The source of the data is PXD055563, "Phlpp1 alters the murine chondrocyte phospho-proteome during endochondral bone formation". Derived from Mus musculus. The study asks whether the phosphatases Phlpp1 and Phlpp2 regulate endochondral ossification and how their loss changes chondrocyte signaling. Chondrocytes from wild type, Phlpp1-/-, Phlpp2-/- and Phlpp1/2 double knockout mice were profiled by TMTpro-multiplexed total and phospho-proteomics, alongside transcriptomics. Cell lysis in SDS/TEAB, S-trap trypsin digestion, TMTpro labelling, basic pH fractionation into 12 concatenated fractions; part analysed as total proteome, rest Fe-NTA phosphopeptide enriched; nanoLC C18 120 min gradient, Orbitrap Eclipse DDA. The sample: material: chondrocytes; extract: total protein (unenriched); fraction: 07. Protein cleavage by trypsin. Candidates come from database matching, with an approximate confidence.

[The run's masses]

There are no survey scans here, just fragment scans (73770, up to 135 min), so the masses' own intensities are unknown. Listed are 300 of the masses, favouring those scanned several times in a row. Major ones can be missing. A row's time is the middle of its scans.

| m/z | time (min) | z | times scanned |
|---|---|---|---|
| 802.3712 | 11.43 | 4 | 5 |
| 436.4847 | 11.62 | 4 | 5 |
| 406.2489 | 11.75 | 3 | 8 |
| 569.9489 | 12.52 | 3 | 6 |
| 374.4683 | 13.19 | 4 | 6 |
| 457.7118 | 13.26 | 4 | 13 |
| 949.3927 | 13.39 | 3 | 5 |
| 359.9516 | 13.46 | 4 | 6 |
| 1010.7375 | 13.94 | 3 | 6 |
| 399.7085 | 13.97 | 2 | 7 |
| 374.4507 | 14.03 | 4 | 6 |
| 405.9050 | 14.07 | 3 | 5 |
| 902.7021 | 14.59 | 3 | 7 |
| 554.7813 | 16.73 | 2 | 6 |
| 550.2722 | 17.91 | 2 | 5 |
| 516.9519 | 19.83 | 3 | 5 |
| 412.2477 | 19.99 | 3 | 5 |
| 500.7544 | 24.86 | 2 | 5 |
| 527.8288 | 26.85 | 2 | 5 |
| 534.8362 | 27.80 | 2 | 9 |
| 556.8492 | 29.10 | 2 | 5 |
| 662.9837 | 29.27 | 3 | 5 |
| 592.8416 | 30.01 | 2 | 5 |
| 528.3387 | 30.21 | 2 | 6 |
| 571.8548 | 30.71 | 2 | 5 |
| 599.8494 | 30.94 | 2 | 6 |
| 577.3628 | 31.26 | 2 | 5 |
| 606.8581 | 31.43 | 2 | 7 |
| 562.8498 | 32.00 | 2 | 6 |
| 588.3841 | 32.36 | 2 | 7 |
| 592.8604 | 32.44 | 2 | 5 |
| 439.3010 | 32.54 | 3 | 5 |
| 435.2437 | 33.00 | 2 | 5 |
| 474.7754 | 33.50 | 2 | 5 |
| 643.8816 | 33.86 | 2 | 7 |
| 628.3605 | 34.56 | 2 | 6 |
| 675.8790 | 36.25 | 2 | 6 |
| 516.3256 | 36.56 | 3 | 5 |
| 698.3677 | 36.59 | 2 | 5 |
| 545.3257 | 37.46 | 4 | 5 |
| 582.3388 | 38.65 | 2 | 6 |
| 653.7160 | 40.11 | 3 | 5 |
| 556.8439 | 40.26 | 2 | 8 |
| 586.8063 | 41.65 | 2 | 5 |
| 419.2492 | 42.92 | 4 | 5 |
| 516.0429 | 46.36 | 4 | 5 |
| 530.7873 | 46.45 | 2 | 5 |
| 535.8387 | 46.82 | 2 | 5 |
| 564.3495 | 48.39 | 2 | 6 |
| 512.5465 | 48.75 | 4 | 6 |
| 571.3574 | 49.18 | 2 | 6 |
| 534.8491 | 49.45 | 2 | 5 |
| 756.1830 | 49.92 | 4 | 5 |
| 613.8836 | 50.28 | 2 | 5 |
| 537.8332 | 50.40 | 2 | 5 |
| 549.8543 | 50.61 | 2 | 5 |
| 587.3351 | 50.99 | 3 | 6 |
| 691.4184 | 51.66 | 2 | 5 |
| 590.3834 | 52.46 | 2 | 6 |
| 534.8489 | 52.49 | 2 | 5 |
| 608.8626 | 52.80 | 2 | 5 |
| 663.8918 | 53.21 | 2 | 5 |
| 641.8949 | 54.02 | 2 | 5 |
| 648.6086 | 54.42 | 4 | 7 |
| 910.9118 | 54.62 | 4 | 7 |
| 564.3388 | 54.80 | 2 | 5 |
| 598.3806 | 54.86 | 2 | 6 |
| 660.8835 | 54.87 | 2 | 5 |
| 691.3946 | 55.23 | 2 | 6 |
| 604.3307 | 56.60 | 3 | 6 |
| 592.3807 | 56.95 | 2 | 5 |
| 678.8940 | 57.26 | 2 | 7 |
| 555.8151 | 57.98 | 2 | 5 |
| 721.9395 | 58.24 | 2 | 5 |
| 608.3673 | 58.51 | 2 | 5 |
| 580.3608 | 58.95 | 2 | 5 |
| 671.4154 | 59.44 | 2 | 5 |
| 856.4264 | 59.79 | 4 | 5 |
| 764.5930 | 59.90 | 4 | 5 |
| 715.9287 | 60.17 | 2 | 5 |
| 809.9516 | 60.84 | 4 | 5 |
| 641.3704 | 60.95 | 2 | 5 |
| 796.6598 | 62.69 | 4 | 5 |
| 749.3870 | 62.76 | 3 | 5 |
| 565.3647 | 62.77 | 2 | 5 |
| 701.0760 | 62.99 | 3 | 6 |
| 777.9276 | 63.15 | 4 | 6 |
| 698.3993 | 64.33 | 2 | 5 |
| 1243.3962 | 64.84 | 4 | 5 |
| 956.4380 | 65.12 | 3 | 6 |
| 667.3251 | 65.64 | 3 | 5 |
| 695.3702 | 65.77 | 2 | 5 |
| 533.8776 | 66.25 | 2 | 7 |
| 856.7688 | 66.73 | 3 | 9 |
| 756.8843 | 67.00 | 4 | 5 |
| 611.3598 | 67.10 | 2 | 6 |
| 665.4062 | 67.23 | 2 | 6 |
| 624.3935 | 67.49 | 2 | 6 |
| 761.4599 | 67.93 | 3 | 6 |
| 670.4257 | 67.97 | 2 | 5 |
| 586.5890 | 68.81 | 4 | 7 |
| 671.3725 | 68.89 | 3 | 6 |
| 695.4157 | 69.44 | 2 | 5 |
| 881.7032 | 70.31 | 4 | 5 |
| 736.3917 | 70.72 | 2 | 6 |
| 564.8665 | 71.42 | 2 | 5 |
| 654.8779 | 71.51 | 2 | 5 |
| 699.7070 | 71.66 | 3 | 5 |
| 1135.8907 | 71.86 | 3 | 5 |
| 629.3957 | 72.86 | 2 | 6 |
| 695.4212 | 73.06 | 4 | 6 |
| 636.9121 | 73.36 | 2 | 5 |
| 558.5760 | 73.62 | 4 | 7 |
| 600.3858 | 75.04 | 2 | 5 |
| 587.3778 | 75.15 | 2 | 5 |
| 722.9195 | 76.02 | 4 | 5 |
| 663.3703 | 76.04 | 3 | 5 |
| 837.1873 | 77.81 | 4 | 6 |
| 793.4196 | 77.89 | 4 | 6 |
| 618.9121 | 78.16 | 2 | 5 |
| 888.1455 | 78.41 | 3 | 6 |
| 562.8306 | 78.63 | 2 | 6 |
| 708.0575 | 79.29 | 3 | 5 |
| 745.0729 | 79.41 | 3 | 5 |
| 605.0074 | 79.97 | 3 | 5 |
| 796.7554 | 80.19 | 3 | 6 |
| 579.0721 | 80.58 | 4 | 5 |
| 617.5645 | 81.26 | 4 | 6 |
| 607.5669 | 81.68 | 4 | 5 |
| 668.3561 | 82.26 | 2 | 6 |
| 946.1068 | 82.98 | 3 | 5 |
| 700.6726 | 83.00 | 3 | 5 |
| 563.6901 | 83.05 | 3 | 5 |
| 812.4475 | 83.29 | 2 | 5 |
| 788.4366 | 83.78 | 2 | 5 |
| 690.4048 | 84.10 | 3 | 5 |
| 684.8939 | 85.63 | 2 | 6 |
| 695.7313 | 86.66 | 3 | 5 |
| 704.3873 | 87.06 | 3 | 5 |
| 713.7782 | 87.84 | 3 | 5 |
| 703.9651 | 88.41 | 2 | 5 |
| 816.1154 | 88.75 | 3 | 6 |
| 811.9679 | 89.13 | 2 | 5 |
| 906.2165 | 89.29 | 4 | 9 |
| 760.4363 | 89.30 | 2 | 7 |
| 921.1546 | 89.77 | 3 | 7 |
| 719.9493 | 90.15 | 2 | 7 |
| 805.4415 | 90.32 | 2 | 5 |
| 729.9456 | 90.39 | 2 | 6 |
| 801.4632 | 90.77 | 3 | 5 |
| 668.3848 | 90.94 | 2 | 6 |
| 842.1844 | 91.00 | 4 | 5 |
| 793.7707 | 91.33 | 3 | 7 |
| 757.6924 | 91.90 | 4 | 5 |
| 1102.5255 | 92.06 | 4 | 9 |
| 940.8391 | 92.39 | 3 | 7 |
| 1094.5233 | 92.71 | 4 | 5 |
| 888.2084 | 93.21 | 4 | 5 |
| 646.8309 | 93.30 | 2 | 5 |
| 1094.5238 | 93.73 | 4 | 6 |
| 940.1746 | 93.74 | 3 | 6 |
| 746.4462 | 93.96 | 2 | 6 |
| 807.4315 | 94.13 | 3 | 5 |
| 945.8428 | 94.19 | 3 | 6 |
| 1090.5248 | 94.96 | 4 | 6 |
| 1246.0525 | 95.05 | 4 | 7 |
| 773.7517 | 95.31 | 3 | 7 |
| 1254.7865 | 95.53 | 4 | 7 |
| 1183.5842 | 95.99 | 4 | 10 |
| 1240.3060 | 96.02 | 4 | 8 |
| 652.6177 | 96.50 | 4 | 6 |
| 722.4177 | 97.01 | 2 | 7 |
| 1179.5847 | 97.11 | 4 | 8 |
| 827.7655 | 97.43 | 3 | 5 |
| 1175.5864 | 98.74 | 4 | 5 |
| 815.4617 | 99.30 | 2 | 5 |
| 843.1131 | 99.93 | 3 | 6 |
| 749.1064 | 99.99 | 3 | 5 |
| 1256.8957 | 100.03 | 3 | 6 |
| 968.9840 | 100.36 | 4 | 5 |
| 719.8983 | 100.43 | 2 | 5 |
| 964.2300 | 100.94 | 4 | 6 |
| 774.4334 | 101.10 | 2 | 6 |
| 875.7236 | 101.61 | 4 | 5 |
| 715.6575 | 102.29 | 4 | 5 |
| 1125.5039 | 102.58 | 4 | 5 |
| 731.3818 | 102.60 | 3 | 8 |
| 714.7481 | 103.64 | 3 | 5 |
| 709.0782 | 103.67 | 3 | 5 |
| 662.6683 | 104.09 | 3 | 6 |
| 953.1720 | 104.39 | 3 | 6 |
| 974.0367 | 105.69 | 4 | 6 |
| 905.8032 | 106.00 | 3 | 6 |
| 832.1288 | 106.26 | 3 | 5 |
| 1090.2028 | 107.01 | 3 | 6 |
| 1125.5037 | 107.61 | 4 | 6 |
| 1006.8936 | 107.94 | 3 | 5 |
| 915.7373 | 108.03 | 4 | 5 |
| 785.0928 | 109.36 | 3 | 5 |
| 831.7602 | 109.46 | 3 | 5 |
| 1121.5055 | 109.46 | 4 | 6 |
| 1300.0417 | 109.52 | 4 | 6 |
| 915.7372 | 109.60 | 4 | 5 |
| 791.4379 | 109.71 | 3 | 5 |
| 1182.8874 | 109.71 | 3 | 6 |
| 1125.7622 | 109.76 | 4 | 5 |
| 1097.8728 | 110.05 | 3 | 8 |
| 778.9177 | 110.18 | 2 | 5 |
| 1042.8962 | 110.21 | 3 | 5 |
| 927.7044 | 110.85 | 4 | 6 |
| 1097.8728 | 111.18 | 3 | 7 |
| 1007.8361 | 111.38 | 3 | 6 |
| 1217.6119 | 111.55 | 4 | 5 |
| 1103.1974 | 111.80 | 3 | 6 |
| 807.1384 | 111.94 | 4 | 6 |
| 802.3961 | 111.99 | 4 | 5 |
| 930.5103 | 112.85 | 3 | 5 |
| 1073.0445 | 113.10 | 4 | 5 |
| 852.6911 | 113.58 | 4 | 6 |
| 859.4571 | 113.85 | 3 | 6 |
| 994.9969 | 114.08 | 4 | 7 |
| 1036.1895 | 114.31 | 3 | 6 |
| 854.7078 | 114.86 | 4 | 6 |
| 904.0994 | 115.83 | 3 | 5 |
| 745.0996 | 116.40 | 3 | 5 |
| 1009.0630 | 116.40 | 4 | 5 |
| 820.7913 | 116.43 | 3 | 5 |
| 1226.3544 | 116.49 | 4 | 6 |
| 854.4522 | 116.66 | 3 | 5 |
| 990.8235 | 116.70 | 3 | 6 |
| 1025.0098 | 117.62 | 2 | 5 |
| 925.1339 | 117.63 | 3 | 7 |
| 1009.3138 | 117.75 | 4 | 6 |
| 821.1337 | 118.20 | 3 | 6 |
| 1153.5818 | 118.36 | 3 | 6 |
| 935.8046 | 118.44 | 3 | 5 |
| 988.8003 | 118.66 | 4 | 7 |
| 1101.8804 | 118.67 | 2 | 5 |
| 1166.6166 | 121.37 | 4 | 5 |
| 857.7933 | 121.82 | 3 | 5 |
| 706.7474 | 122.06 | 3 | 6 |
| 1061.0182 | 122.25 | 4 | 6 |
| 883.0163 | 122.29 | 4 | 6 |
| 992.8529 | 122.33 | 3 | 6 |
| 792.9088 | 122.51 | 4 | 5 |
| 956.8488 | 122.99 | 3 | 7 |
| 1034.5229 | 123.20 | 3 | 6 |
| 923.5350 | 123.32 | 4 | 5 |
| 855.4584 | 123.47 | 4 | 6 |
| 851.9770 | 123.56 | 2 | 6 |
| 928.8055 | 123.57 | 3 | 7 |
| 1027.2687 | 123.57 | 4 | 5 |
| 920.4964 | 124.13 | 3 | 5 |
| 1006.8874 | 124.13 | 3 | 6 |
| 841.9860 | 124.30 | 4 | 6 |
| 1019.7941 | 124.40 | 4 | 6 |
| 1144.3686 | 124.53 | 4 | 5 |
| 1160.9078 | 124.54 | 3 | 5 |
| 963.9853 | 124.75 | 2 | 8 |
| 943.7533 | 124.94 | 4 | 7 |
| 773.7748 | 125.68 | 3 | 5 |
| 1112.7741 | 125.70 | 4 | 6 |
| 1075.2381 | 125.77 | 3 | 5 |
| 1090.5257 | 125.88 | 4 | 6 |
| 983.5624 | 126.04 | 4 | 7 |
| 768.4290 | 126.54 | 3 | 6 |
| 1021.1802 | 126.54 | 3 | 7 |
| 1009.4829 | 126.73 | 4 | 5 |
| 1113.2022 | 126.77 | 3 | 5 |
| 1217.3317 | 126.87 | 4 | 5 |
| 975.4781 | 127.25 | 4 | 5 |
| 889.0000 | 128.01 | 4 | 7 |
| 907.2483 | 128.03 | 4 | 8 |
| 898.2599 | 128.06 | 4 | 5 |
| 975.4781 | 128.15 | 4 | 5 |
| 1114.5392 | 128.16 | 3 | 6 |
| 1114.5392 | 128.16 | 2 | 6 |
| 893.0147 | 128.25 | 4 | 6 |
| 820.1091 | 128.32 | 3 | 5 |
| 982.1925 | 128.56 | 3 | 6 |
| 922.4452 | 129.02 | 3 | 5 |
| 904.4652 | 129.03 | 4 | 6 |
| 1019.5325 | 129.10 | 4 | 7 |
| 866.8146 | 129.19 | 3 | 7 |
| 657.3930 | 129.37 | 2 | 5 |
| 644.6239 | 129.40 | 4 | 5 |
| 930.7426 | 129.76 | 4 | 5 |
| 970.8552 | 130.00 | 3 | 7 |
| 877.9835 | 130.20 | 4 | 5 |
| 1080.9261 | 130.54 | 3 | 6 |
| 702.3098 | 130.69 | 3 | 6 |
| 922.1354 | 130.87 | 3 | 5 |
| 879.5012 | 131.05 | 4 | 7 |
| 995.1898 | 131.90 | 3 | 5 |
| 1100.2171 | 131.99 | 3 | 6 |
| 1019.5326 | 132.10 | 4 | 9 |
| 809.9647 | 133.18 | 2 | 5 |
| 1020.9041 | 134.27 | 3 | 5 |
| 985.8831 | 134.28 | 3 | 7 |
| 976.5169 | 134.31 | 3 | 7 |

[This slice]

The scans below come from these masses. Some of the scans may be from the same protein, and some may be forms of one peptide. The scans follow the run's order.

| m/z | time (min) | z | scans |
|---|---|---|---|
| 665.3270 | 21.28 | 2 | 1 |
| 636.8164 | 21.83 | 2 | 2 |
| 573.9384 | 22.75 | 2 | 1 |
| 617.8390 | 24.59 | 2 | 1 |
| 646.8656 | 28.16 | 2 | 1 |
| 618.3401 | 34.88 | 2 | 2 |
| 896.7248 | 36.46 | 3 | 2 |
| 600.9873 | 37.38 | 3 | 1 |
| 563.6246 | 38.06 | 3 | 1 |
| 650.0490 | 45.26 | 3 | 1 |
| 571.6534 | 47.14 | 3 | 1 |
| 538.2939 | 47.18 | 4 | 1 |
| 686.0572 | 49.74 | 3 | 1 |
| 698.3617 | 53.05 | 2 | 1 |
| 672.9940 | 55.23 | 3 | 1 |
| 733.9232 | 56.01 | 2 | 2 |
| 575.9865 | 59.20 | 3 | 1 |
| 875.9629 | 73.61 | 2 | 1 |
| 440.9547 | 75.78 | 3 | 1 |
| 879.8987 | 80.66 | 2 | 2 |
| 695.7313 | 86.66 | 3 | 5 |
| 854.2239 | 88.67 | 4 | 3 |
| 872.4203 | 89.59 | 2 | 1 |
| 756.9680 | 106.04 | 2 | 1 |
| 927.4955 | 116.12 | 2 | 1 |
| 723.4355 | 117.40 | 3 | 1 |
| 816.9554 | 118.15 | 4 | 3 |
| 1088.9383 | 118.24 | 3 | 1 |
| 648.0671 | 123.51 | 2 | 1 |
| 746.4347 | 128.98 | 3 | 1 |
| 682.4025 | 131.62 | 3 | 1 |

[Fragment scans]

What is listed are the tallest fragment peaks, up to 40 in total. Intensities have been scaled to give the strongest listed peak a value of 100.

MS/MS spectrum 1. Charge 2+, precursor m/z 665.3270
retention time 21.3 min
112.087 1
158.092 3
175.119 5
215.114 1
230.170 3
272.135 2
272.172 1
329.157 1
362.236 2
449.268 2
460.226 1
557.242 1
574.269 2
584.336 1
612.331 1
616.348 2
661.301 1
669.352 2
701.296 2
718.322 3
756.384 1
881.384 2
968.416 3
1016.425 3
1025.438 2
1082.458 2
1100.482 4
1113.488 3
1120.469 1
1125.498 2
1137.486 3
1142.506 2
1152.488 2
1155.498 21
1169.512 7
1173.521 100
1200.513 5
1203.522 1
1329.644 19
Top candidate: [+304.2071]-GSYGSGGGGGGGR
ID confidence: very strong
Protein: Keratin, type II cytoskeletal 1 (KRT1, P04264, Homo sapiens) (or a close relative), a common contaminant
Fragment annotation: 112.087 (R-NH3 immonium), 158.092 (y1-NH3), 175.119 (y1), 215.114 (y2-NH3), 272.135 (y3-NH3), 329.157 (y4-NH3), 362.236 (b1), 449.268 (b2), 460.226 (y6), 557.242 (y8-NH3), 574.269 (y8), 584.336 (a3), 612.331 (b3), 661.301 (y9), 669.352 (b4), 701.296 (y10-NH3), 718.322 (y10), 756.384 (b5), 881.384 (y11), 968.416 (y12), 1329.644 (parent)

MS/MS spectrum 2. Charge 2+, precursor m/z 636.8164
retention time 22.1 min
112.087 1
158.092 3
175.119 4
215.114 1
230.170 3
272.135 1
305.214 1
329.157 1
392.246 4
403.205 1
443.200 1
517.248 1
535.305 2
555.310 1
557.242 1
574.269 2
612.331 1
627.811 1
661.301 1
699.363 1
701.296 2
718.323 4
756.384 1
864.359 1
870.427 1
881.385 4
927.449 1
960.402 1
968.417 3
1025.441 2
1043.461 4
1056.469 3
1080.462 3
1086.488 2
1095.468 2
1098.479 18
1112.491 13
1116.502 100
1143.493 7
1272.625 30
Relative to scan 1, the neutral mass is about 57.02 Da lighter. Shared peaks include that scan's y1, y8, y9, y10 and y11. Moved by the same mass: that scan's b2 to 392.246 (b1 here), b3 to 555.310 (b2 here), b4 to 612.331 (b3 here), b5 to 699.363 (b4 here), y6 to 403.205 (y5 here).
Top candidate: [+304.2071]-SYGSGGGGGGGR
ID confidence: very strong
Protein: Keratin, type II cytoskeletal 1 (KRT1, P04264, Homo sapiens) (or a close relative), a common contaminant
Fragment annotation: 112.087 (R-NH3 immonium), 158.092 (y1-NH3), 175.119 (y1), 215.114 (y2-NH3), 272.135 (y3-NH3), 305.214 (intact tag), 329.157 (y4-NH3), 392.246 (b1), 403.205 (y5), 443.200 (y6-NH3), 517.248 (y7), 555.310 (b2), 557.242 (y8-NH3), 574.269 (y8), 612.331 (b3), 627.811 (parent-H2O++), 661.301 (y9), 699.363 (b4), 701.296 (y10-NH3), 718.323 (y10), 756.384 (b5), 864.359 (y11-NH3), 870.427 (b7), 881.385 (y11), 927.449 (b8), 1272.625 (parent)

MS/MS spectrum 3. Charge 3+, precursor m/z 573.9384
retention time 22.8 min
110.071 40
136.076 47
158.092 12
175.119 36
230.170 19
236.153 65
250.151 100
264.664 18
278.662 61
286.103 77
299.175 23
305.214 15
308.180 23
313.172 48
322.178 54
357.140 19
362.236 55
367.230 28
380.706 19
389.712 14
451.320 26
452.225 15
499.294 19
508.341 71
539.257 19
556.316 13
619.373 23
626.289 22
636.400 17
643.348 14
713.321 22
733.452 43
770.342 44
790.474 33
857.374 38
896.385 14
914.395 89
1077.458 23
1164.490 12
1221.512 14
Top candidate: [+304.2071]-GHGSYGSGSSSGGYR
ID confidence: very strong
Protein: Keratin, type II cytoskeletal 1 (KRT1, P04264, Homo sapiens) (or a close relative), a common contaminant
Fragment annotation: 110.071 (H immonium), 136.076 (Y immonium), 158.092 (y1-NH3), 175.119 (y1), 250.151 (b2++), 278.662 (b3++), 305.214 (intact tag), 313.172 (b4-H2O++), 322.178 (b4++), 362.236 (b1), 452.225 (y4), 499.294 (b2), 539.257 (y5), 556.316 (b3), 626.289 (y6), 643.348 (b4), 713.321 (y7), 770.342 (y8), 857.374 (y9), 896.385 (y10-H2O), 914.395 (y10), 1077.458 (y11), 1164.490 (y12), 1221.512 (y13)

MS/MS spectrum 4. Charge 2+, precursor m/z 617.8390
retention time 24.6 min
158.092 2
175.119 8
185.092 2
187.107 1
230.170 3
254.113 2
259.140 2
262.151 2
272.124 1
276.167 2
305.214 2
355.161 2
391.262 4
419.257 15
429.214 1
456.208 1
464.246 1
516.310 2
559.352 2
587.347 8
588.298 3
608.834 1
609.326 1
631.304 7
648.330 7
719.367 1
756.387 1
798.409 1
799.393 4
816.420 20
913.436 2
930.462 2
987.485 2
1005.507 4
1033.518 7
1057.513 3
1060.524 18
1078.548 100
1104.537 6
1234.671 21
Top candidate: [+304.2071]-NPAPSSTTR
ID confidence: very strong
Protein: Tumor necrosis factor receptor superfamily member 1A (Tnfrsf1a, P25118)
Fragment annotation: 158.092 (y1-NH3), 175.119 (y1), 254.113 (internal PSS-H2O), 259.140 (y2-NH3), 272.124 (internal PSS), 276.167 (y2), 305.214 (intact tag), 391.262 (a1), 419.257 (b1), 464.246 (y4), 516.310 (b2), 559.352 (a3), 587.347 (b3), 608.834 (parent-H2O++), 609.326 (parent-NH3++), 631.304 (y6-NH3), 648.330 (y6), 719.367 (y7), 798.409 (y8-H2O), 799.393 (y8-NH3), 816.420 (y8), 1234.671 (parent)

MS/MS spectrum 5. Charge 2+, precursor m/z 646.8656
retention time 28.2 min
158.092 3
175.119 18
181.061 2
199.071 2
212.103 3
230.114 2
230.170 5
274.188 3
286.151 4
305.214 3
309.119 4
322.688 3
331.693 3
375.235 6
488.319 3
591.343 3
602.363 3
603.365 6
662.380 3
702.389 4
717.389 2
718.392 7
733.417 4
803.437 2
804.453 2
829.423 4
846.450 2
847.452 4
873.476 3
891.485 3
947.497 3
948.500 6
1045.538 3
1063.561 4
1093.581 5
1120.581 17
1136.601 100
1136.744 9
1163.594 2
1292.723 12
Top candidate: [+304.2071]-GQTAAASVQR
ID confidence: very strong
Protein: Nuclear factor related to kappa-B-binding protein (Nfrkb, Q6PIJ4)
Fragment annotation: 158.092 (y1-NH3), 175.119 (y1), 286.151 (y2-NH3), 305.214 (intact tag), 591.343 (b3), 662.380 (b4), 702.389 (y7), 733.417 (b5), 803.437 (y8), 804.453 (b6), 873.476 (b7-H2O), 891.485 (b7), 1292.723 (parent)

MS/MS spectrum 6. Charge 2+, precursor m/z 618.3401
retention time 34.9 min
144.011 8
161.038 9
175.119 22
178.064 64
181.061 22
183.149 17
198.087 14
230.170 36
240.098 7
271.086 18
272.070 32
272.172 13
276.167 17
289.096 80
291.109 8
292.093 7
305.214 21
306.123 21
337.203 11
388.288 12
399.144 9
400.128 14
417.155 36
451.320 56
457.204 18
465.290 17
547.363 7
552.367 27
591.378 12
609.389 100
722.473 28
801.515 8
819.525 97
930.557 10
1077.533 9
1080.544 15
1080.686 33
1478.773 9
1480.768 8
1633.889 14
Top candidate: C[+57.0215]QQPIGTK[+304.2071]
ID confidence: very strong
Protein: Four and a half LIM domains protein 2 (Fhl2, O70433)
Fragment annotation: 271.086 (b2-H2O), 272.070 (b2-NH3), 289.096 (b2), 305.214 (intact tag), 399.144 (b3-H2O), 400.128 (b3-NH3), 417.155 (b3), 451.320 (y1), 465.290 (y6-H2O++), 552.367 (y2), 591.378 (y3-H2O), 609.389 (y3), 722.473 (y4), 801.515 (y5-H2O), 819.525 (y5), 930.557 (y6-NH3)

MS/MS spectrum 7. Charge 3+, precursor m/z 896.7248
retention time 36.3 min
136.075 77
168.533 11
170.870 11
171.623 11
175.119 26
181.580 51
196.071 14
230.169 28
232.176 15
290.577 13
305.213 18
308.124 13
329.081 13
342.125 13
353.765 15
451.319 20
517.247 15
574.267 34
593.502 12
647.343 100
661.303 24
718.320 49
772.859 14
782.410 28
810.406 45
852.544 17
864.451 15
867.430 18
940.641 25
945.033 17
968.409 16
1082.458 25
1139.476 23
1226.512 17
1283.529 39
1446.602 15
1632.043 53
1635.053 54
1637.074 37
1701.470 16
Compared with scan 1, the neutral mass is about 1358.51 Da heavier. Shared peaks include scan 1's y1, y8, y9, y10 and y12.
Top candidate: [+304.2071]-GGGGGGYGSGGSSYGSGGGSYGSGGGGGGGR
ID confidence: strong
Protein: Keratin, type II cytoskeletal 1 (KRT1, P04264, Homo sapiens) (or a close relative), a common contaminant
Fragment annotation: 136.075 (Y immonium), 175.119 (y1), 305.213 (intact tag), 308.124 (internal YGS), 517.247 (y7), 574.267 (y8), 647.343 (b6), 661.303 (y9), 718.320 (y10), 782.410 (a7), 810.406 (b7), 867.430 (b8), 968.409 (y12), 1082.458 (y14), 1139.476 (y15), 1226.512 (y16), 1283.529 (y17), 1446.602 (y18)

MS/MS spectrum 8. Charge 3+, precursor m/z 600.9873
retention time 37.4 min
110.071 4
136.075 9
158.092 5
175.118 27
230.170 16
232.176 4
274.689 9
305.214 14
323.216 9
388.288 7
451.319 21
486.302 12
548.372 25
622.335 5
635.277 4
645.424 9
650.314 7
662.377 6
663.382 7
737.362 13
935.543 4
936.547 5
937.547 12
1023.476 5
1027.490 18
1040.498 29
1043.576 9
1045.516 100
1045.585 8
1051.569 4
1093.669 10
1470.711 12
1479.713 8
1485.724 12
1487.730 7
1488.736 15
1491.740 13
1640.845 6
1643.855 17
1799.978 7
Top candidate: [+304.2071]-TSEDTSSGSPPK[+304.2071]
ID confidence: strong
Protein: Apoptosis inhibitor 5 (Api5, O35841)
Fragment annotation: 274.689 (y2++), 305.214 (intact tag), 323.216 (y3++), 451.319 (y1), 548.372 (y2), 622.335 (b3), 645.424 (y3), 737.362 (b4)

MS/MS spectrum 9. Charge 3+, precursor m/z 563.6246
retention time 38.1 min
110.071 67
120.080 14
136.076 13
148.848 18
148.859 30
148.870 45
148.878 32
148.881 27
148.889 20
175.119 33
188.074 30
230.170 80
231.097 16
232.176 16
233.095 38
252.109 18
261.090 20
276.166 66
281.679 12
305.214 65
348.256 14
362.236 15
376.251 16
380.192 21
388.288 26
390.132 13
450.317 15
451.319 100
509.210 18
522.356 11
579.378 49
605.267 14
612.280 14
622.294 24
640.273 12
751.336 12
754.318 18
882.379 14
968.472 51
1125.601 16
Top candidate: MEELHNQEVQK[+304.2071]
ID confidence: very strong
Protein: Non-POU domain-containing octamer-binding protein (Nono, Q99K48)
Fragment annotation: 110.071 (H immonium), 233.095 (a2), 261.090 (b2), 281.679 (y2-NH3++), 305.214 (intact tag), 380.192 (internal ELH), 390.132 (b3), 451.319 (y1), 509.210 (internal HNQE), 579.378 (y2), 612.280 (a5), 640.273 (b5), 754.318 (b6), 882.379 (b7)

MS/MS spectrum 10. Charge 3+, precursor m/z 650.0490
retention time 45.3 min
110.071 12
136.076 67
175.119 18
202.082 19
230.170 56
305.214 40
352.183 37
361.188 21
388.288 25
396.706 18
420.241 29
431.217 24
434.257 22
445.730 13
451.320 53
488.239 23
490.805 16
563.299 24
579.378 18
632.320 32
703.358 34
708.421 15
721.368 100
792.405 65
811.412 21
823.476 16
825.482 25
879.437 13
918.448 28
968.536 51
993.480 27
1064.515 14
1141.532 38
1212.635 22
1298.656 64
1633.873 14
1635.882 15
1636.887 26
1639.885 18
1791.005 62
Top candidate: [+304.2071]-DK[+304.2071]QPYEQK[+304.2071]
ID confidence: very strong
Protein: High mobility group protein B2 (Hmgb2, P30681)
Fragment annotation: 136.076 (Y immonium), 305.214 (intact tag), 420.241 (b1), 451.320 (y1), 490.805 (b3++), 579.378 (y2), 708.421 (y3), 968.536 (y5)

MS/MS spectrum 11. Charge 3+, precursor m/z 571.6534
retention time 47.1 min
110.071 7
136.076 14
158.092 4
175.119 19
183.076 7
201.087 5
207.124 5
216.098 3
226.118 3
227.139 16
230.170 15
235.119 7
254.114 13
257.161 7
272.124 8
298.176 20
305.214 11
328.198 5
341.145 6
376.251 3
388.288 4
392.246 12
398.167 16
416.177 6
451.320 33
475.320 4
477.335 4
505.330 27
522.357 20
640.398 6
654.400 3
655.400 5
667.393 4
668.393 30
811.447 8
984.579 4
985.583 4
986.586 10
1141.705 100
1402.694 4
Top candidate: [+304.2071]-SIYPHGSTDK[+304.2071]
ID confidence: very strong
Protein: Proteasome subunit beta type-7 (Psmb7, P70195)
Fragment annotation: 110.071 (H immonium), 136.076 (Y immonium), 305.214 (intact tag), 392.246 (b1), 451.320 (y1), 477.335 (a2), 505.330 (b2), 640.398 (a3), 667.393 (y3), 668.393 (b3), 811.447 (y5)

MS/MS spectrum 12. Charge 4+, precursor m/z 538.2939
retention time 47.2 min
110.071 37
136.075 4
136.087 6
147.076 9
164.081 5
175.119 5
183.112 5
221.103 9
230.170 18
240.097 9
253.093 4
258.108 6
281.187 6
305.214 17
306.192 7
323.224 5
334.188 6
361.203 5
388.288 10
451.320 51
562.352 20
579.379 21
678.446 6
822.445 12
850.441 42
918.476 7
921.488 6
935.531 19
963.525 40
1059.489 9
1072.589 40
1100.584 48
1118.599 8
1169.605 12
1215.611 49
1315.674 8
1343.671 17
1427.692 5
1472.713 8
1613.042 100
Against scan 9, the neutral mass is about 461.29 Da heavier. Shared peaks include that scan's y1 and y2. Shifted by that mass: scan 9's b6 to 1215.611 (b7 here), b7 to 1343.671 (b8 here).
Top candidate: [+304.2071]-RMEELHN[+0.9840]QEVQK[+304.2071]
ID confidence: strong
Protein: Non-POU domain-containing octamer-binding protein (Nono, Q99K48)
Fragment annotation: 110.071 (H immonium), 240.097 (internal QE-H2O), 253.093 (internal HN[+0.9840]), 258.108 (internal QE), 305.214 (intact tag), 361.203 (b3++), 451.320 (y1), 562.352 (y2-NH3), 579.379 (y2), 678.446 (y3), 822.445 (a4), 850.441 (b4), 935.531 (a5), 963.525 (b5), 1072.589 (a6), 1100.584 (b6), 1215.611 (b7), 1315.674 (a8), 1343.671 (b8), 1472.713 (b9)

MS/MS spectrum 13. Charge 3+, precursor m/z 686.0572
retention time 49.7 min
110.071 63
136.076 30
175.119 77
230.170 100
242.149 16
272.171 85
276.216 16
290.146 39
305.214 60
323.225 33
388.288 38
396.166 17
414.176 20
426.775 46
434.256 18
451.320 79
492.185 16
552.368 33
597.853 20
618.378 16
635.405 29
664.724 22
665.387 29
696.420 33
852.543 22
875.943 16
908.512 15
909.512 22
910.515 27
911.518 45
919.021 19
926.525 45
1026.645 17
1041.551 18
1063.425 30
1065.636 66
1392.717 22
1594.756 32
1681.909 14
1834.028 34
Top candidate: [+304.2071]-K[+304.2071]DVDGAYM[+15.9949]TK[+304.2071]
ID confidence: strong
Protein: Keratin, type II cytoskeletal 1 (KRT1, P04264, Homo sapiens) (or a close relative), a common contaminant
Fragment annotation: 136.076 (Y immonium), 305.214 (intact tag), 426.775 (b2++), 451.320 (y1), 552.368 (y2), 597.853 (b6++), 635.405 (y3-CH4SO), 664.724 (parent-CH4SO+++), 852.543 (b2), 926.525 (y6-CH4SO), 1041.551 (y7-CH4SO)

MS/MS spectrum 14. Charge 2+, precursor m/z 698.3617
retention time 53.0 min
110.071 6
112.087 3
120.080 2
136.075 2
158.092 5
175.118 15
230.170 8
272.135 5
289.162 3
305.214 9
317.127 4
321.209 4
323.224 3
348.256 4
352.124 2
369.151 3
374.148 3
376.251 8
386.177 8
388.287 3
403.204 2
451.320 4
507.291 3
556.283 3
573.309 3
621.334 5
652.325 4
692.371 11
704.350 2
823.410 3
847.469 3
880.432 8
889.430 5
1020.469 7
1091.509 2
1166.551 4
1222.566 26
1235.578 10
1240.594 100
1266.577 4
Top candidate: [+304.2071]-AMGGAMGINNR
ID confidence: very strong
Protein: Non-POU domain-containing octamer-binding protein (Nono, Q99K48)
Fragment annotation: 112.087 (R-NH3 immonium), 158.092 (y1-NH3), 175.118 (y1), 272.135 (y2-NH3), 289.162 (y2), 305.214 (intact tag), 317.127 (internal MGGA), 348.256 (a1), 376.251 (b1), 386.177 (y3-NH3), 403.204 (y3), 507.291 (b2), 556.283 (y5-NH3), 573.309 (y5), 621.334 (b4), 692.371 (b5), 704.350 (y6), 823.410 (b6), 880.432 (b7), 889.430 (y9), 1020.469 (y10)

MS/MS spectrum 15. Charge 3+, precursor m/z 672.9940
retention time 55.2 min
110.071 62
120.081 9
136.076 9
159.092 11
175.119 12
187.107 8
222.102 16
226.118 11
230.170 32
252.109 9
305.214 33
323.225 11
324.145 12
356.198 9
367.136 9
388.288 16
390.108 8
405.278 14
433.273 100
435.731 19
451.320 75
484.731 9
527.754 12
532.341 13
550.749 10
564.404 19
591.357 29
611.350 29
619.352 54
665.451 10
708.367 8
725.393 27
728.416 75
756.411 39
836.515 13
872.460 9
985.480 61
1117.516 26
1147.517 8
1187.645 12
Top candidate: [+304.2071]-QWHNDC[+57.0215]FNC[+57.0215]K[+304.2071]
ID confidence: very strong
Protein: Four and a half LIM domains protein 2 (Fhl2, O70433)
Fragment annotation: 110.071 (H immonium), 120.081 (F immonium), 159.092 (W immonium), 252.109 (internal HN), 305.214 (intact tag), 324.145 (internal WH), 367.136 (internal HND), 390.108 (internal NDC[+57.0215]), 405.278 (a1), 433.273 (b1), 435.731 (b4++), 451.320 (y1), 484.731 (b5-NH3++), 591.357 (a2), 611.350 (y2), 619.352 (b2), 708.367 (y3-NH3), 725.393 (y3), 728.416 (a3), 756.411 (b3), 872.460 (y4), 985.480 (b5), 1147.517 (y6)

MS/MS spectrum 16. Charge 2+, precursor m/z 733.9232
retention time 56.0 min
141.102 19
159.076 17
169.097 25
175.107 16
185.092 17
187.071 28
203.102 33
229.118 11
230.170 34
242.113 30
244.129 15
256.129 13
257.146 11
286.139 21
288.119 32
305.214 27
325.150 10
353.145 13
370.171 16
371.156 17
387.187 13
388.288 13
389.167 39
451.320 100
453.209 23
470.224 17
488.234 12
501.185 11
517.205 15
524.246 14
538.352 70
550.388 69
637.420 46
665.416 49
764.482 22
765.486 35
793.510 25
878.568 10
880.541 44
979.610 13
Top candidate: TTGEVVSGVVSK[+304.2071]
ID confidence: very strong
Protein: Cytoskeleton-associated protein 5 (Ckap5, A2AGT5)
Fragment annotation: 159.076 (internal TG), 175.107 (a2), 185.092 (b2-H2O), 187.071 (internal GE), 203.102 (b2), 229.118 (internal EV), 242.113 (b3-H2O), 244.129 (internal VSG), 286.139 (internal GEV), 288.119 (internal TGE), 305.214 (intact tag), 371.156 (b4-H2O), 387.187 (internal TGEV), 389.167 (b4), 451.320 (y1), 470.224 (b5-H2O), 488.234 (b5), 538.352 (y2), 637.420 (y3), 793.510 (y5), 880.541 (y6), 979.610 (y7)

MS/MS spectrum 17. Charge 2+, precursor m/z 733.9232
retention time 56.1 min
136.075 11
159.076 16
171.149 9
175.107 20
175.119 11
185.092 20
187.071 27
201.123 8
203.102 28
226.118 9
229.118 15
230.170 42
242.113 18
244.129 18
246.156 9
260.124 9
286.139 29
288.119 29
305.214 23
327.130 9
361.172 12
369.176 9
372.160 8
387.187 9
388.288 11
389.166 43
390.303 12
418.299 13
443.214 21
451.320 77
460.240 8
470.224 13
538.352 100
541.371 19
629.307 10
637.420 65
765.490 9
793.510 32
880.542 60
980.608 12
Same precursor as scan 16 and at about the same time. The peaks in common include that scan's b2, b4, y1, y2, y3, y5 and y6.
Top candidate: TTGEVVSGVVSK[+304.2071]
ID confidence: very strong
Protein: Cytoskeleton-associated protein 5 (Ckap5, A2AGT5)
Fragment annotation: 159.076 (internal TG), 175.107 (a2), 185.092 (b2-H2O), 187.071 (internal GE), 201.123 (internal EV-CO), 203.102 (b2), 226.118 (internal VSG-H2O), 229.118 (internal EV), 242.113 (b3-H2O), 244.129 (internal VSG), 260.124 (b3), 286.139 (internal GEV), 288.119 (internal TGE), 305.214 (intact tag), 361.172 (a4), 387.187 (internal TGEV), 389.166 (b4), 451.320 (y1), 470.224 (b5-H2O), 538.352 (y2), 637.420 (y3), 793.510 (y5), 880.542 (y6)

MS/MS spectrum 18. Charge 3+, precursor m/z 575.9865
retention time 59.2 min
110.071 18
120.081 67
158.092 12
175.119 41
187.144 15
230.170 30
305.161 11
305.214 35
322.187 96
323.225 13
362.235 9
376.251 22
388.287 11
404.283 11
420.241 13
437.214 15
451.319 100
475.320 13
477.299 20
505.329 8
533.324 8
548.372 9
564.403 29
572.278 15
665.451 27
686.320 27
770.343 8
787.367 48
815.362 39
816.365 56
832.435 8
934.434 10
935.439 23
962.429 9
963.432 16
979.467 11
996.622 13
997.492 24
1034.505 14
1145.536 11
Top candidate: RTNAENEFVTIK[+304.2071]
ID confidence: very strong
Protein: Keratin, type II cytoskeletal 1 (KRT1, P04264, Homo sapiens) (or a close relative), a common contaminant
Fragment annotation: 120.081 (F immonium), 305.214 (intact tag), 451.319 (y1), 564.403 (y2), 572.278 (b5), 665.451 (y3), 686.320 (b6), 787.367 (a7), 815.362 (b7), 934.434 (a8), 962.429 (b8)

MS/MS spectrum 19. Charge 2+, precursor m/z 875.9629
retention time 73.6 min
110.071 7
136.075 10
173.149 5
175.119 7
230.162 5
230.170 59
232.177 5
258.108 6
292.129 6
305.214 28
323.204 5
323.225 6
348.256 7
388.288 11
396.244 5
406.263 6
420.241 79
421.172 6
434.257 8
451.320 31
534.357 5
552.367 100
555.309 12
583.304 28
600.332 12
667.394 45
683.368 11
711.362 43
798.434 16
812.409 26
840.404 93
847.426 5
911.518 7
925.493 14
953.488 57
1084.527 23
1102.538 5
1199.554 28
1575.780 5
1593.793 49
Top candidate: [+304.2071]-DYQELMN[+0.9840]TK[+304.2071]
ID confidence: very strong
Protein: Keratin, type II cytoskeletal 1 (KRT1, P04264, Homo sapiens) (or a close relative), a common contaminant
Fragment annotation: 136.075 (Y immonium), 258.108 (internal QE), 292.129 (internal YQ), 305.214 (intact tag), 420.241 (b1), 421.172 (internal YQE), 451.320 (y1), 534.357 (y2-H2O), 552.367 (y2), 555.309 (a2), 583.304 (b2), 667.394 (y3), 683.368 (a3), 711.362 (b3), 798.434 (y4), 812.409 (a4), 840.404 (b4), 911.518 (y5), 925.493 (a5), 953.488 (b5), 1084.527 (b6), 1199.554 (b7)

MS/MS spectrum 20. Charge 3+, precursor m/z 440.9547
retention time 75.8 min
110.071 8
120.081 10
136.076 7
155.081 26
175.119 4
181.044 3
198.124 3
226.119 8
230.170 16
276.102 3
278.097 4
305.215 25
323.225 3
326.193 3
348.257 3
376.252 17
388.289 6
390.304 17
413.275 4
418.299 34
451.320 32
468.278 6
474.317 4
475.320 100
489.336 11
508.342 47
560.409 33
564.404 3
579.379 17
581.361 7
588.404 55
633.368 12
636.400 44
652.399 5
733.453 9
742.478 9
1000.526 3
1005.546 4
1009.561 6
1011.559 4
Top candidate: [+304.2071]-LLGPGQK[+304.2071]
ID confidence: moderate
Close rivals: [+304.2071]-LGLPGQK[+304.2071] (very weak)
Protein: cDNA sequence BC051019 (BC051019, D3YXQ0), if the peptide is right
Fragment annotation (top candidate): 155.081 (internal GP), 305.215 (intact tag), 390.304 (a1), 418.299 (b1), 451.320 (y1), 560.409 (a3), 579.379 (y2), 588.404 (b3), 636.400 (y3), 733.453 (y4), 742.478 (b5)

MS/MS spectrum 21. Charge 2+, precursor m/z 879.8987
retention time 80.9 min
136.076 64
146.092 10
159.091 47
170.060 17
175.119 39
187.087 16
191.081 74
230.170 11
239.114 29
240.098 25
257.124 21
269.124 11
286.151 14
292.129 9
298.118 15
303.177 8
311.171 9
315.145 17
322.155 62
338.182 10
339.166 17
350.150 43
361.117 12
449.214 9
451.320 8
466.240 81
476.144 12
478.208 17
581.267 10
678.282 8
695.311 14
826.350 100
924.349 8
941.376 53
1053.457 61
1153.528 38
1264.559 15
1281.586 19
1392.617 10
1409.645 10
Top candidate: not identified

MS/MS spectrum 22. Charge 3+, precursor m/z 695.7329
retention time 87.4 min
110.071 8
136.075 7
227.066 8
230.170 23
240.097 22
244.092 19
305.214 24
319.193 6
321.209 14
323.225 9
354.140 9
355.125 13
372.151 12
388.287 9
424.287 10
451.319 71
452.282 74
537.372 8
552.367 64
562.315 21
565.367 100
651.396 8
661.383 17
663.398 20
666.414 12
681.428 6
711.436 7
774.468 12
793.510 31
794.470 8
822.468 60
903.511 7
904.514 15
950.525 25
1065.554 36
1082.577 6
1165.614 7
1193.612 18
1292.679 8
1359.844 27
Top candidate: [+304.2071]-FLEQQN[+0.9840]QVLQTK[+304.2071]
ID confidence: very strong
Protein: Keratin, type II cytoskeletal 1 (KRT1, P04264, Homo sapiens) (or a close relative), a common contaminant
Fragment annotation: 244.092 (internal QN[+0.9840]), 305.214 (intact tag), 372.151 (internal QQN[+0.9840]), 424.287 (a1), 451.319 (y1), 452.282 (b1), 537.372 (a2), 552.367 (y2), 565.367 (b2), 663.398 (y3-NH3), 666.414 (a3), 793.510 (y4), 794.470 (a4), 822.468 (b4), 950.525 (b5), 1065.554 (b6), 1165.614 (a7), 1193.612 (b7), 1292.679 (b8)

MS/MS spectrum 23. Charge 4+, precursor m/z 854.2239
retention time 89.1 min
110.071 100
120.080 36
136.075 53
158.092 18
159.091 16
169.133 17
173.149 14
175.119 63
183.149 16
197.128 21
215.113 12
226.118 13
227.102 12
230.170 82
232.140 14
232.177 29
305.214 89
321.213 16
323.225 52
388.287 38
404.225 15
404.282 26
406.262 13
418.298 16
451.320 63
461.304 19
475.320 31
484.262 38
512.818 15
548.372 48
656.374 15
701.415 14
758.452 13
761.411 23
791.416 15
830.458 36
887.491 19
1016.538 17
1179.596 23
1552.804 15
Top candidate: [+304.2071]-SK[+304.2071]AEAESLYQSK[+304.2071]YEELQITAGR
ID confidence: strong
Protein: Keratin, type II cytoskeletal 1 (KRT1, P04264, Homo sapiens) (or a close relative), a common contaminant
Fragment annotation: 136.075 (Y immonium), 158.092 (y1-NH3), 175.119 (y1), 215.113 (y2-NH3), 232.140 (y2), 305.214 (intact tag), 404.225 (y4), 512.818 (b4++), 656.374 (b7++), 758.452 (y7), 887.491 (y8), 1016.538 (y9), 1179.596 (y10)

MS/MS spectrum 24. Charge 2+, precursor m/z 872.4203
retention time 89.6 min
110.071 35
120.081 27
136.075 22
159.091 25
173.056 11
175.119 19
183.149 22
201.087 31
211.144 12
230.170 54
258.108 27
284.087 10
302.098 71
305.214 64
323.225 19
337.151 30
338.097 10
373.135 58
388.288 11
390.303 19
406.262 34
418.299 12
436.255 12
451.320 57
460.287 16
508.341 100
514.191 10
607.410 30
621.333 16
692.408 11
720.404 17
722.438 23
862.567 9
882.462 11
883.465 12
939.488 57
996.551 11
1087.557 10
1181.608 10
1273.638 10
Top candidate: DGEAVWFGC[+57.0215]DVGK[+304.2071]
ID confidence: very strong
Protein: Bleomycin hydrolase (Blmh, Q8R016)
Fragment annotation: 120.081 (F immonium), 159.091 (W immonium), 173.056 (b2), 201.087 (internal EA), 258.108 (internal GEA), 284.087 (b3-H2O), 302.098 (b3), 305.214 (intact tag), 373.135 (b4), 451.320 (y1), 508.341 (y2), 607.410 (y3), 722.438 (y4), 882.462 (y5), 883.465 (y5 iso1), 939.488 (y6)

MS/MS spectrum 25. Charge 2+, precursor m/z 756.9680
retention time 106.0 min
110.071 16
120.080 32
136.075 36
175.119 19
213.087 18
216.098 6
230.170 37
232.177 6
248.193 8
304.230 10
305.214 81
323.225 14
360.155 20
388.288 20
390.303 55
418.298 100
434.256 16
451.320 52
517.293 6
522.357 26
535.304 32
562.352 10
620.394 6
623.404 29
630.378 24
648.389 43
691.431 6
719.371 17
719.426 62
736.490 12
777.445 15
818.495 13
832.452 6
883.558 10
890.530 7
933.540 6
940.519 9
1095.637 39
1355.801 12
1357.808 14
Top candidate: [+304.2071]-LPDFLTAK[+304.2071]
ID confidence: very strong
Protein: Apoptosis inhibitor 5 (Api5, O35841)
Fragment annotation: 120.080 (F immonium), 213.087 (internal PD), 305.214 (intact tag), 360.155 (internal PDF), 390.303 (a1), 418.298 (b1), 451.320 (y1), 522.357 (y2), 623.404 (y3), 630.378 (b3), 736.490 (y4), 777.445 (b4), 883.558 (y5), 890.530 (b5), 1095.637 (y7)

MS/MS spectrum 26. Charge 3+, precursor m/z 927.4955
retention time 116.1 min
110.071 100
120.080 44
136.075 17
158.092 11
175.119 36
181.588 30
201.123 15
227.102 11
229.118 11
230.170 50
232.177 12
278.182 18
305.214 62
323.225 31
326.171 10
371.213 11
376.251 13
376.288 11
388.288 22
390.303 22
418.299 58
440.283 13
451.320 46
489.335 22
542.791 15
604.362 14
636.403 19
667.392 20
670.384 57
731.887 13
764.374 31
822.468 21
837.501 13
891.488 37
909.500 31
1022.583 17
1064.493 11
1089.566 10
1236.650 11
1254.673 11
Top candidate: [+304.2071]-LAFGESLMTHAMTFTAVSEK[+304.2071] picked at isotope +1
ID confidence: very strong
Protein: Bleomycin hydrolase (Blmh, Q8R016)
Fragment annotation: 110.071 (H immonium), 120.080 (F immonium), 201.123 (internal SL), 305.214 (intact tag), 390.303 (a1), 418.299 (b1), 451.320 (y1), 489.335 (b2), 636.403 (b3), 667.392 (y3), 731.887 (b11++), 822.468 (b5), 837.501 (y5), 891.488 (b6-H2O), 909.500 (b6), 1022.583 (b7), 1236.650 (b9-H2O), 1254.673 (b9)

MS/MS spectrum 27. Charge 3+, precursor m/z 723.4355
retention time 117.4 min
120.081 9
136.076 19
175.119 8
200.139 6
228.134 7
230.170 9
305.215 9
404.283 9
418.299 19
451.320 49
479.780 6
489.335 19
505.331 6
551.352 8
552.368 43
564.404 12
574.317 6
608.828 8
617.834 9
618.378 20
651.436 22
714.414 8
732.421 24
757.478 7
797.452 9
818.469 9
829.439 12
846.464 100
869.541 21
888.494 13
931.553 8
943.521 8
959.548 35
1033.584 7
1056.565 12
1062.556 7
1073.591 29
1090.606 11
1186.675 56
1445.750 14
Top candidate: [+304.2071]-LAENNINLIFAVTK[+304.2071]
ID confidence: very strong
Protein: Integrin beta-5 (Itgb5, O70309)
Fragment annotation: 120.081 (F immonium), 200.139 (internal NI-CO), 228.134 (internal NI), 305.215 (intact tag), 418.299 (b1), 451.320 (y1), 489.335 (b2), 552.368 (y2), 618.378 (b3), 651.436 (y3), 714.414 (b4-H2O), 732.421 (b4), 818.469 (a5), 829.439 (b5-NH3), 846.464 (b5), 869.541 (y5), 931.553 (a6), 959.548 (b6), 1056.565 (b7-NH3), 1073.591 (b7), 1186.675 (b8)

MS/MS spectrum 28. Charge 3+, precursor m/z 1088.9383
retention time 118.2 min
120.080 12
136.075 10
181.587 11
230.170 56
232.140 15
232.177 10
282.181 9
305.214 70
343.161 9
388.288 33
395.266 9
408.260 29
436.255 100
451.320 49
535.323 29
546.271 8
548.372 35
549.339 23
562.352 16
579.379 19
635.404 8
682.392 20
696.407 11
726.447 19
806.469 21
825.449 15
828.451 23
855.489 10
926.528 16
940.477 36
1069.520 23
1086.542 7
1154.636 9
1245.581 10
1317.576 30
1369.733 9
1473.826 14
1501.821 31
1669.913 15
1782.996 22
Top candidate: [+304.2071]-MIFEDEK[+304.2071]PALLSQIDAEFQK[+304.2071]
ID confidence: very strong
Protein: Cytoskeleton-associated protein 5 (Ckap5, A2AGT5)
Fragment annotation: 120.080 (F immonium), 282.181 (internal PAL), 305.214 (intact tag), 395.266 (internal PALL), 408.260 (a1), 436.255 (b1), 451.320 (y1), 549.339 (b2), 562.352 (y2-NH3), 579.379 (y2), 696.407 (b3), 726.447 (y3), 825.449 (b4), 855.489 (y4), 926.528 (y5), 940.477 (b5), 1069.520 (b6), 1154.636 (y7), 1369.733 (y9), 1473.826 (a7), 1501.821 (b7), 1669.913 (b9), 1782.996 (b10)

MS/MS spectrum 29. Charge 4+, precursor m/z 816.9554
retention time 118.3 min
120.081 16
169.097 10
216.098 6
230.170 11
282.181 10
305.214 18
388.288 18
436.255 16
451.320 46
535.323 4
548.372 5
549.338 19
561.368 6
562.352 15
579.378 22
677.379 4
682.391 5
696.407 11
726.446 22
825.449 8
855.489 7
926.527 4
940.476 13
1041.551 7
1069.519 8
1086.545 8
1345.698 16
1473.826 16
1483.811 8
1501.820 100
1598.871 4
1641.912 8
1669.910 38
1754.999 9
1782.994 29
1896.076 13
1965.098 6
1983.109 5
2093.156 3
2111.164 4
The same neutral mass as scan 28, in a different charge state and at about the same time. Shared peaks include that scan's b7, b9, b10, y1, y2, y3, y4 and y5.
Top candidate: [+304.2071]-MIFEDEK[+304.2071]PALLSQIDAEFQK[+304.2071]
ID confidence: very strong
Protein: Cytoskeleton-associated protein 5 (Ckap5, A2AGT5)
Fragment annotation: 120.081 (F immonium), 169.097 (internal PA), 216.098 (internal SQ), 282.181 (internal PAL), 305.214 (intact tag), 436.255 (b1), 451.320 (y1), 549.338 (b2), 561.368 (y2-H2O), 562.352 (y2-NH3), 579.378 (y2), 677.379 (internal DEK[+304.2071]), 696.407 (b3), 726.446 (y3), 825.449 (b4), 855.489 (y4), 926.527 (y5), 940.476 (b5), 1041.551 (y6), 1069.519 (b6), 1473.826 (a7), 1483.811 (b7-H2O), 1501.820 (b7), 1598.871 (b8), 1641.912 (a9), 1669.910 (b9), 1754.999 (a10), 1782.994 (b10), 1896.076 (b11), 1965.098 (b12-H2O), 1983.109 (b12), 2093.156 (b13-H2O), 2111.164 (b13)

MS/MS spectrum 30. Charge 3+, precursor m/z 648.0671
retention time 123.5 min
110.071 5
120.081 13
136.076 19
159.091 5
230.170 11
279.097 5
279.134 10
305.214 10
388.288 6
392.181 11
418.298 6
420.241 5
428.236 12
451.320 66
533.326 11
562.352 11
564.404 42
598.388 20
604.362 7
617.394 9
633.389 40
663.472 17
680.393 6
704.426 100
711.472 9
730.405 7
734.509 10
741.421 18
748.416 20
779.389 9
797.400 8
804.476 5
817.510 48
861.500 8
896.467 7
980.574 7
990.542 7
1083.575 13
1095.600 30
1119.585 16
Top candidate: [+304.2071]-GSLAALYDLAVLK[+304.2071]
ID confidence: very strong
Protein: Nuclear factor related to kappa-B-binding protein (Nfrkb, Q6PIJ4)
Fragment annotation: 136.076 (Y immonium), 279.097 (internal YD), 305.214 (intact tag), 392.181 (internal LYD), 451.320 (y1), 562.352 (b3), 564.404 (y2), 633.389 (b4), 663.472 (y3), 704.426 (b5), 734.509 (y4), 817.510 (b6), 980.574 (b7), 1095.600 (b8)
Apparently also in the isolation window: [+304.2071]-LDNTLEEIIFK[+304.2071] [z=3] - 533.326 (b2), 598.388 (y2), 711.472 (y3), 748.416 (b4), 861.500 (b5), 990.542 (b6), 1119.585 (b7)

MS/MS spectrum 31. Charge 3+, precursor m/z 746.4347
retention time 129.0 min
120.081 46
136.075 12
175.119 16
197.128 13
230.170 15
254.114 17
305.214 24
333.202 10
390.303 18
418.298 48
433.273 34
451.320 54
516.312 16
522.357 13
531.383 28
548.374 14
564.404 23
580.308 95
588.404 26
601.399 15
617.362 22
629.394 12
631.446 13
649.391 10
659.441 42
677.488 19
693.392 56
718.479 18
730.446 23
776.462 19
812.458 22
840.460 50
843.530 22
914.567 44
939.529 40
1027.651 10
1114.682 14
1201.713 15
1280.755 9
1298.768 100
Top candidate: [+304.2071]-QM[+15.9949]IFVPSSIALLTVLER
ID confidence: very strong
Protein: Estradiol 17-beta-dehydrogenase 11 (Hsd17b11, Q9EQ06)
Fragment annotation: 120.081 (F immonium), 175.119 (y1), 197.128 (internal VP), 305.214 (intact tag), 433.273 (b1), 516.312 (y4), 580.308 (b2), 617.362 (y5), 629.394 (b3-CH4SO), 693.392 (b3), 730.446 (y6), 776.462 (b4-CH4SO), 840.460 (b4), 843.530 (y7), 914.567 (y8), 939.529 (b5), 1027.651 (y9), 1114.682 (y10), 1201.713 (y11), 1280.755 (y12-H2O), 1298.768 (y12)

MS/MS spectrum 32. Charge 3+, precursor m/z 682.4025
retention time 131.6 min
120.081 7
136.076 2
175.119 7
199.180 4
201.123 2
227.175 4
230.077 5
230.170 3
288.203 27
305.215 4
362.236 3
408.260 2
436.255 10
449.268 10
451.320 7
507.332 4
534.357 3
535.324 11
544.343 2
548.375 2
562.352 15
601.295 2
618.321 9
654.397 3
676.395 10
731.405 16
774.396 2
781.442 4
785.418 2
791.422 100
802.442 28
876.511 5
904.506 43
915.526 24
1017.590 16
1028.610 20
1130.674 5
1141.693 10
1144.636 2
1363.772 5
Top candidate: [+304.2071]-GSINDIILIALNTDLR
ID confidence: very strong
Protein: Tudor domain-containing protein 3 (Tdrd3, Q91W18)
Fragment annotation: 175.119 (y1), 199.180 (internal II-CO), 201.123 (internal SI), 227.175 (internal II), 230.077 (internal ND), 288.203 (y2), 305.215 (intact tag), 362.236 (b1), 449.268 (b2), 534.357 (a3), 544.343 (b3-H2O), 562.352 (b3), 601.295 (y5-NH3), 618.321 (y5), 676.395 (b4), 731.405 (y6), 774.396 (b5-NH3), 785.418 (y7-NH3), 791.422 (b5), 802.442 (y7), 876.511 (a6), 904.506 (b6), 915.526 (y8), 1017.590 (b7), 1028.610 (y9), 1130.674 (b8), 1141.693 (y10)

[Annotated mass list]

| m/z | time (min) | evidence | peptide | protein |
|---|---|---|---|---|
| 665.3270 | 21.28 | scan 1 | [+304.2071]-GSYGSGGGGGGGR | KRT1 of Homo sapiens (or a close relative), a contaminant |
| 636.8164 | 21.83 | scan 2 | [+304.2071]-SYGSGGGGGGGR | KRT1 of Homo sapiens (or a close relative), a contaminant |
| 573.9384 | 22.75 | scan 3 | [+304.2071]-GHGSYGSGSSSGGYR | KRT1 of Homo sapiens (or a close relative), a contaminant |
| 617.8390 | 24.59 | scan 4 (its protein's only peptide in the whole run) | [+304.2071]-NPAPSSTTR | Tnfrsf1a (rests on one peptide) |
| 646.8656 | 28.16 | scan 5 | [+304.2071]-GQTAAASVQR | Nfrkb |
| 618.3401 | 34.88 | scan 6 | C[+57.0215]QQPIGTK[+304.2071] | Fhl2 |
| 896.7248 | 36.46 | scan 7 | [+304.2071]-GGGGGGYGSGGSSYGSGGGSYGSGGGGGGGR | KRT1 of Homo sapiens (or a close relative), a contaminant |
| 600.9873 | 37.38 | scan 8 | [+304.2071]-TSEDTSSGSPPK[+304.2071] | Api5 |
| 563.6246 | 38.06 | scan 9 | MEELHNQEVQK[+304.2071] | Nono |
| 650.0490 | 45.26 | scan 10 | [+304.2071]-DK[+304.2071]QPYEQK[+304.2071] | Hmgb2 |
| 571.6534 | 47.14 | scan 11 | [+304.2071]-SIYPHGSTDK[+304.2071] | Psmb7 |
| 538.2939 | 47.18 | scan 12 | [+304.2071]-RMEELHN[+0.9840]QEVQK[+304.2071] | Nono |
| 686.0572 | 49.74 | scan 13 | [+304.2071]-K[+304.2071]DVDGAYM[+15.9949]TK[+304.2071] | KRT1 of Homo sapiens (or a close relative), a contaminant |
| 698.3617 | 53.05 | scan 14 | [+304.2071]-AMGGAMGINNR | Nono |
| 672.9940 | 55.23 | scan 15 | [+304.2071]-QWHNDC[+57.0215]FNC[+57.0215]K[+304.2071] | Fhl2 |
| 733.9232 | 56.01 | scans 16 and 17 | TTGEVVSGVVSK[+304.2071] | Ckap5 |
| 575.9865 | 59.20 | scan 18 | RTNAENEFVTIK[+304.2071] | KRT1 of Homo sapiens (or a close relative), a contaminant |
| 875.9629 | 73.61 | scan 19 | [+304.2071]-DYQELMN[+0.9840]TK[+304.2071] | KRT1 of Homo sapiens (or a close relative), a contaminant |
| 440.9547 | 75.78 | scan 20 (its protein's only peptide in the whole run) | [+304.2071]-LLGPGQK[+304.2071] (uncertain) | cDNA sequence BC051019 (D3YXQ0), if the peptide is right (rests on one peptide) |
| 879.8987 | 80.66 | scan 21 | unknown | - |
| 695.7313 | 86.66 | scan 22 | [+304.2071]-FLEQQN[+0.9840]QVLQTK[+304.2071] | KRT1 of Homo sapiens (or a close relative), a contaminant |
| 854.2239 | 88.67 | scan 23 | [+304.2071]-SK[+304.2071]AEAESLYQSK[+304.2071]YEELQITAGR | KRT1 of Homo sapiens (or a close relative), a contaminant |
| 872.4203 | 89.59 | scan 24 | DGEAVWFGC[+57.0215]DVGK[+304.2071] | Blmh |
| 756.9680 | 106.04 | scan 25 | [+304.2071]-LPDFLTAK[+304.2071] | Api5 |
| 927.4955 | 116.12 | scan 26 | [+304.2071]-LAFGESLMTHAMTFTAVSEK[+304.2071] picked at isotope +1 | Blmh |
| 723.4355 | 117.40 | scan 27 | [+304.2071]-LAENNINLIFAVTK[+304.2071] | Itgb5 |
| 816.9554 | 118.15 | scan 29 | [+304.2071]-MIFEDEK[+304.2071]PALLSQIDAEFQK[+304.2071] | Ckap5 |
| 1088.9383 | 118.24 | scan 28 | [+304.2071]-MIFEDEK[+304.2071]PALLSQIDAEFQK[+304.2071] | Ckap5 |
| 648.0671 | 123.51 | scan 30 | [+304.2071]-GSLAALYDLAVLK[+304.2071] | Nfrkb |
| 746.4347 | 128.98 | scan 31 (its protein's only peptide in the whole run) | [+304.2071]-QM[+15.9949]IFVPSSIALLTVLER | Hsd17b11 (rests on one peptide) |
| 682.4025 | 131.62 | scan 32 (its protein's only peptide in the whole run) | [+304.2071]-GSINDIILIALNTDLR | Tdrd3 (rests on one peptide) |

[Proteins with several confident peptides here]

- Scans 1, 2, 3, 7, 13, 18, 19, 22 and 23: 9 peptides of Keratin, type II cytoskeletal 1 (KRT1, P04264, Homo sapiens), a common contaminant. These scans cover residues 200-211, 277-298, 365-386, 464-472, 519-549 and 574-588 of its 644 residues. 1 of the peptides could also come from a close relative.
- Scans 5 and 30: 2 peptides of Nuclear factor related to kappa-B-binding protein (Nfrkb, Q6PIJ4). These scans cover residues 297-309 and 857-866 of its 1296 residues.
- Scans 6 and 15: 2 peptides of Four and a half LIM domains protein 2 (Fhl2, O70433). These scans cover residues 132-139 and 243-252 of its 279 residues.
- Scans 8 and 25: 2 peptides of Apoptosis inhibitor 5 (Api5, O35841). These scans cover residues 357-364 and 456-467 of its 504 residues.
- Scans 9, 12 and 14: 3 peptides of Non-POU domain-containing octamer-binding protein (Nono, Q99K48). These scans cover residues 327-338 and 390-400 of its 473 residues.
- Scans 16, 17, 28 and 29: 2 peptides of Cytoskeleton-associated protein 5 (Ckap5, A2AGT5). These scans cover residues 85-96 and 792-811 of its 2032 residues.
- Scans 24 and 26: 2 peptides of Bleomycin hydrolase (Blmh, Q8R016). These scans cover residues 318-330 and 363-382 of its 455 residues.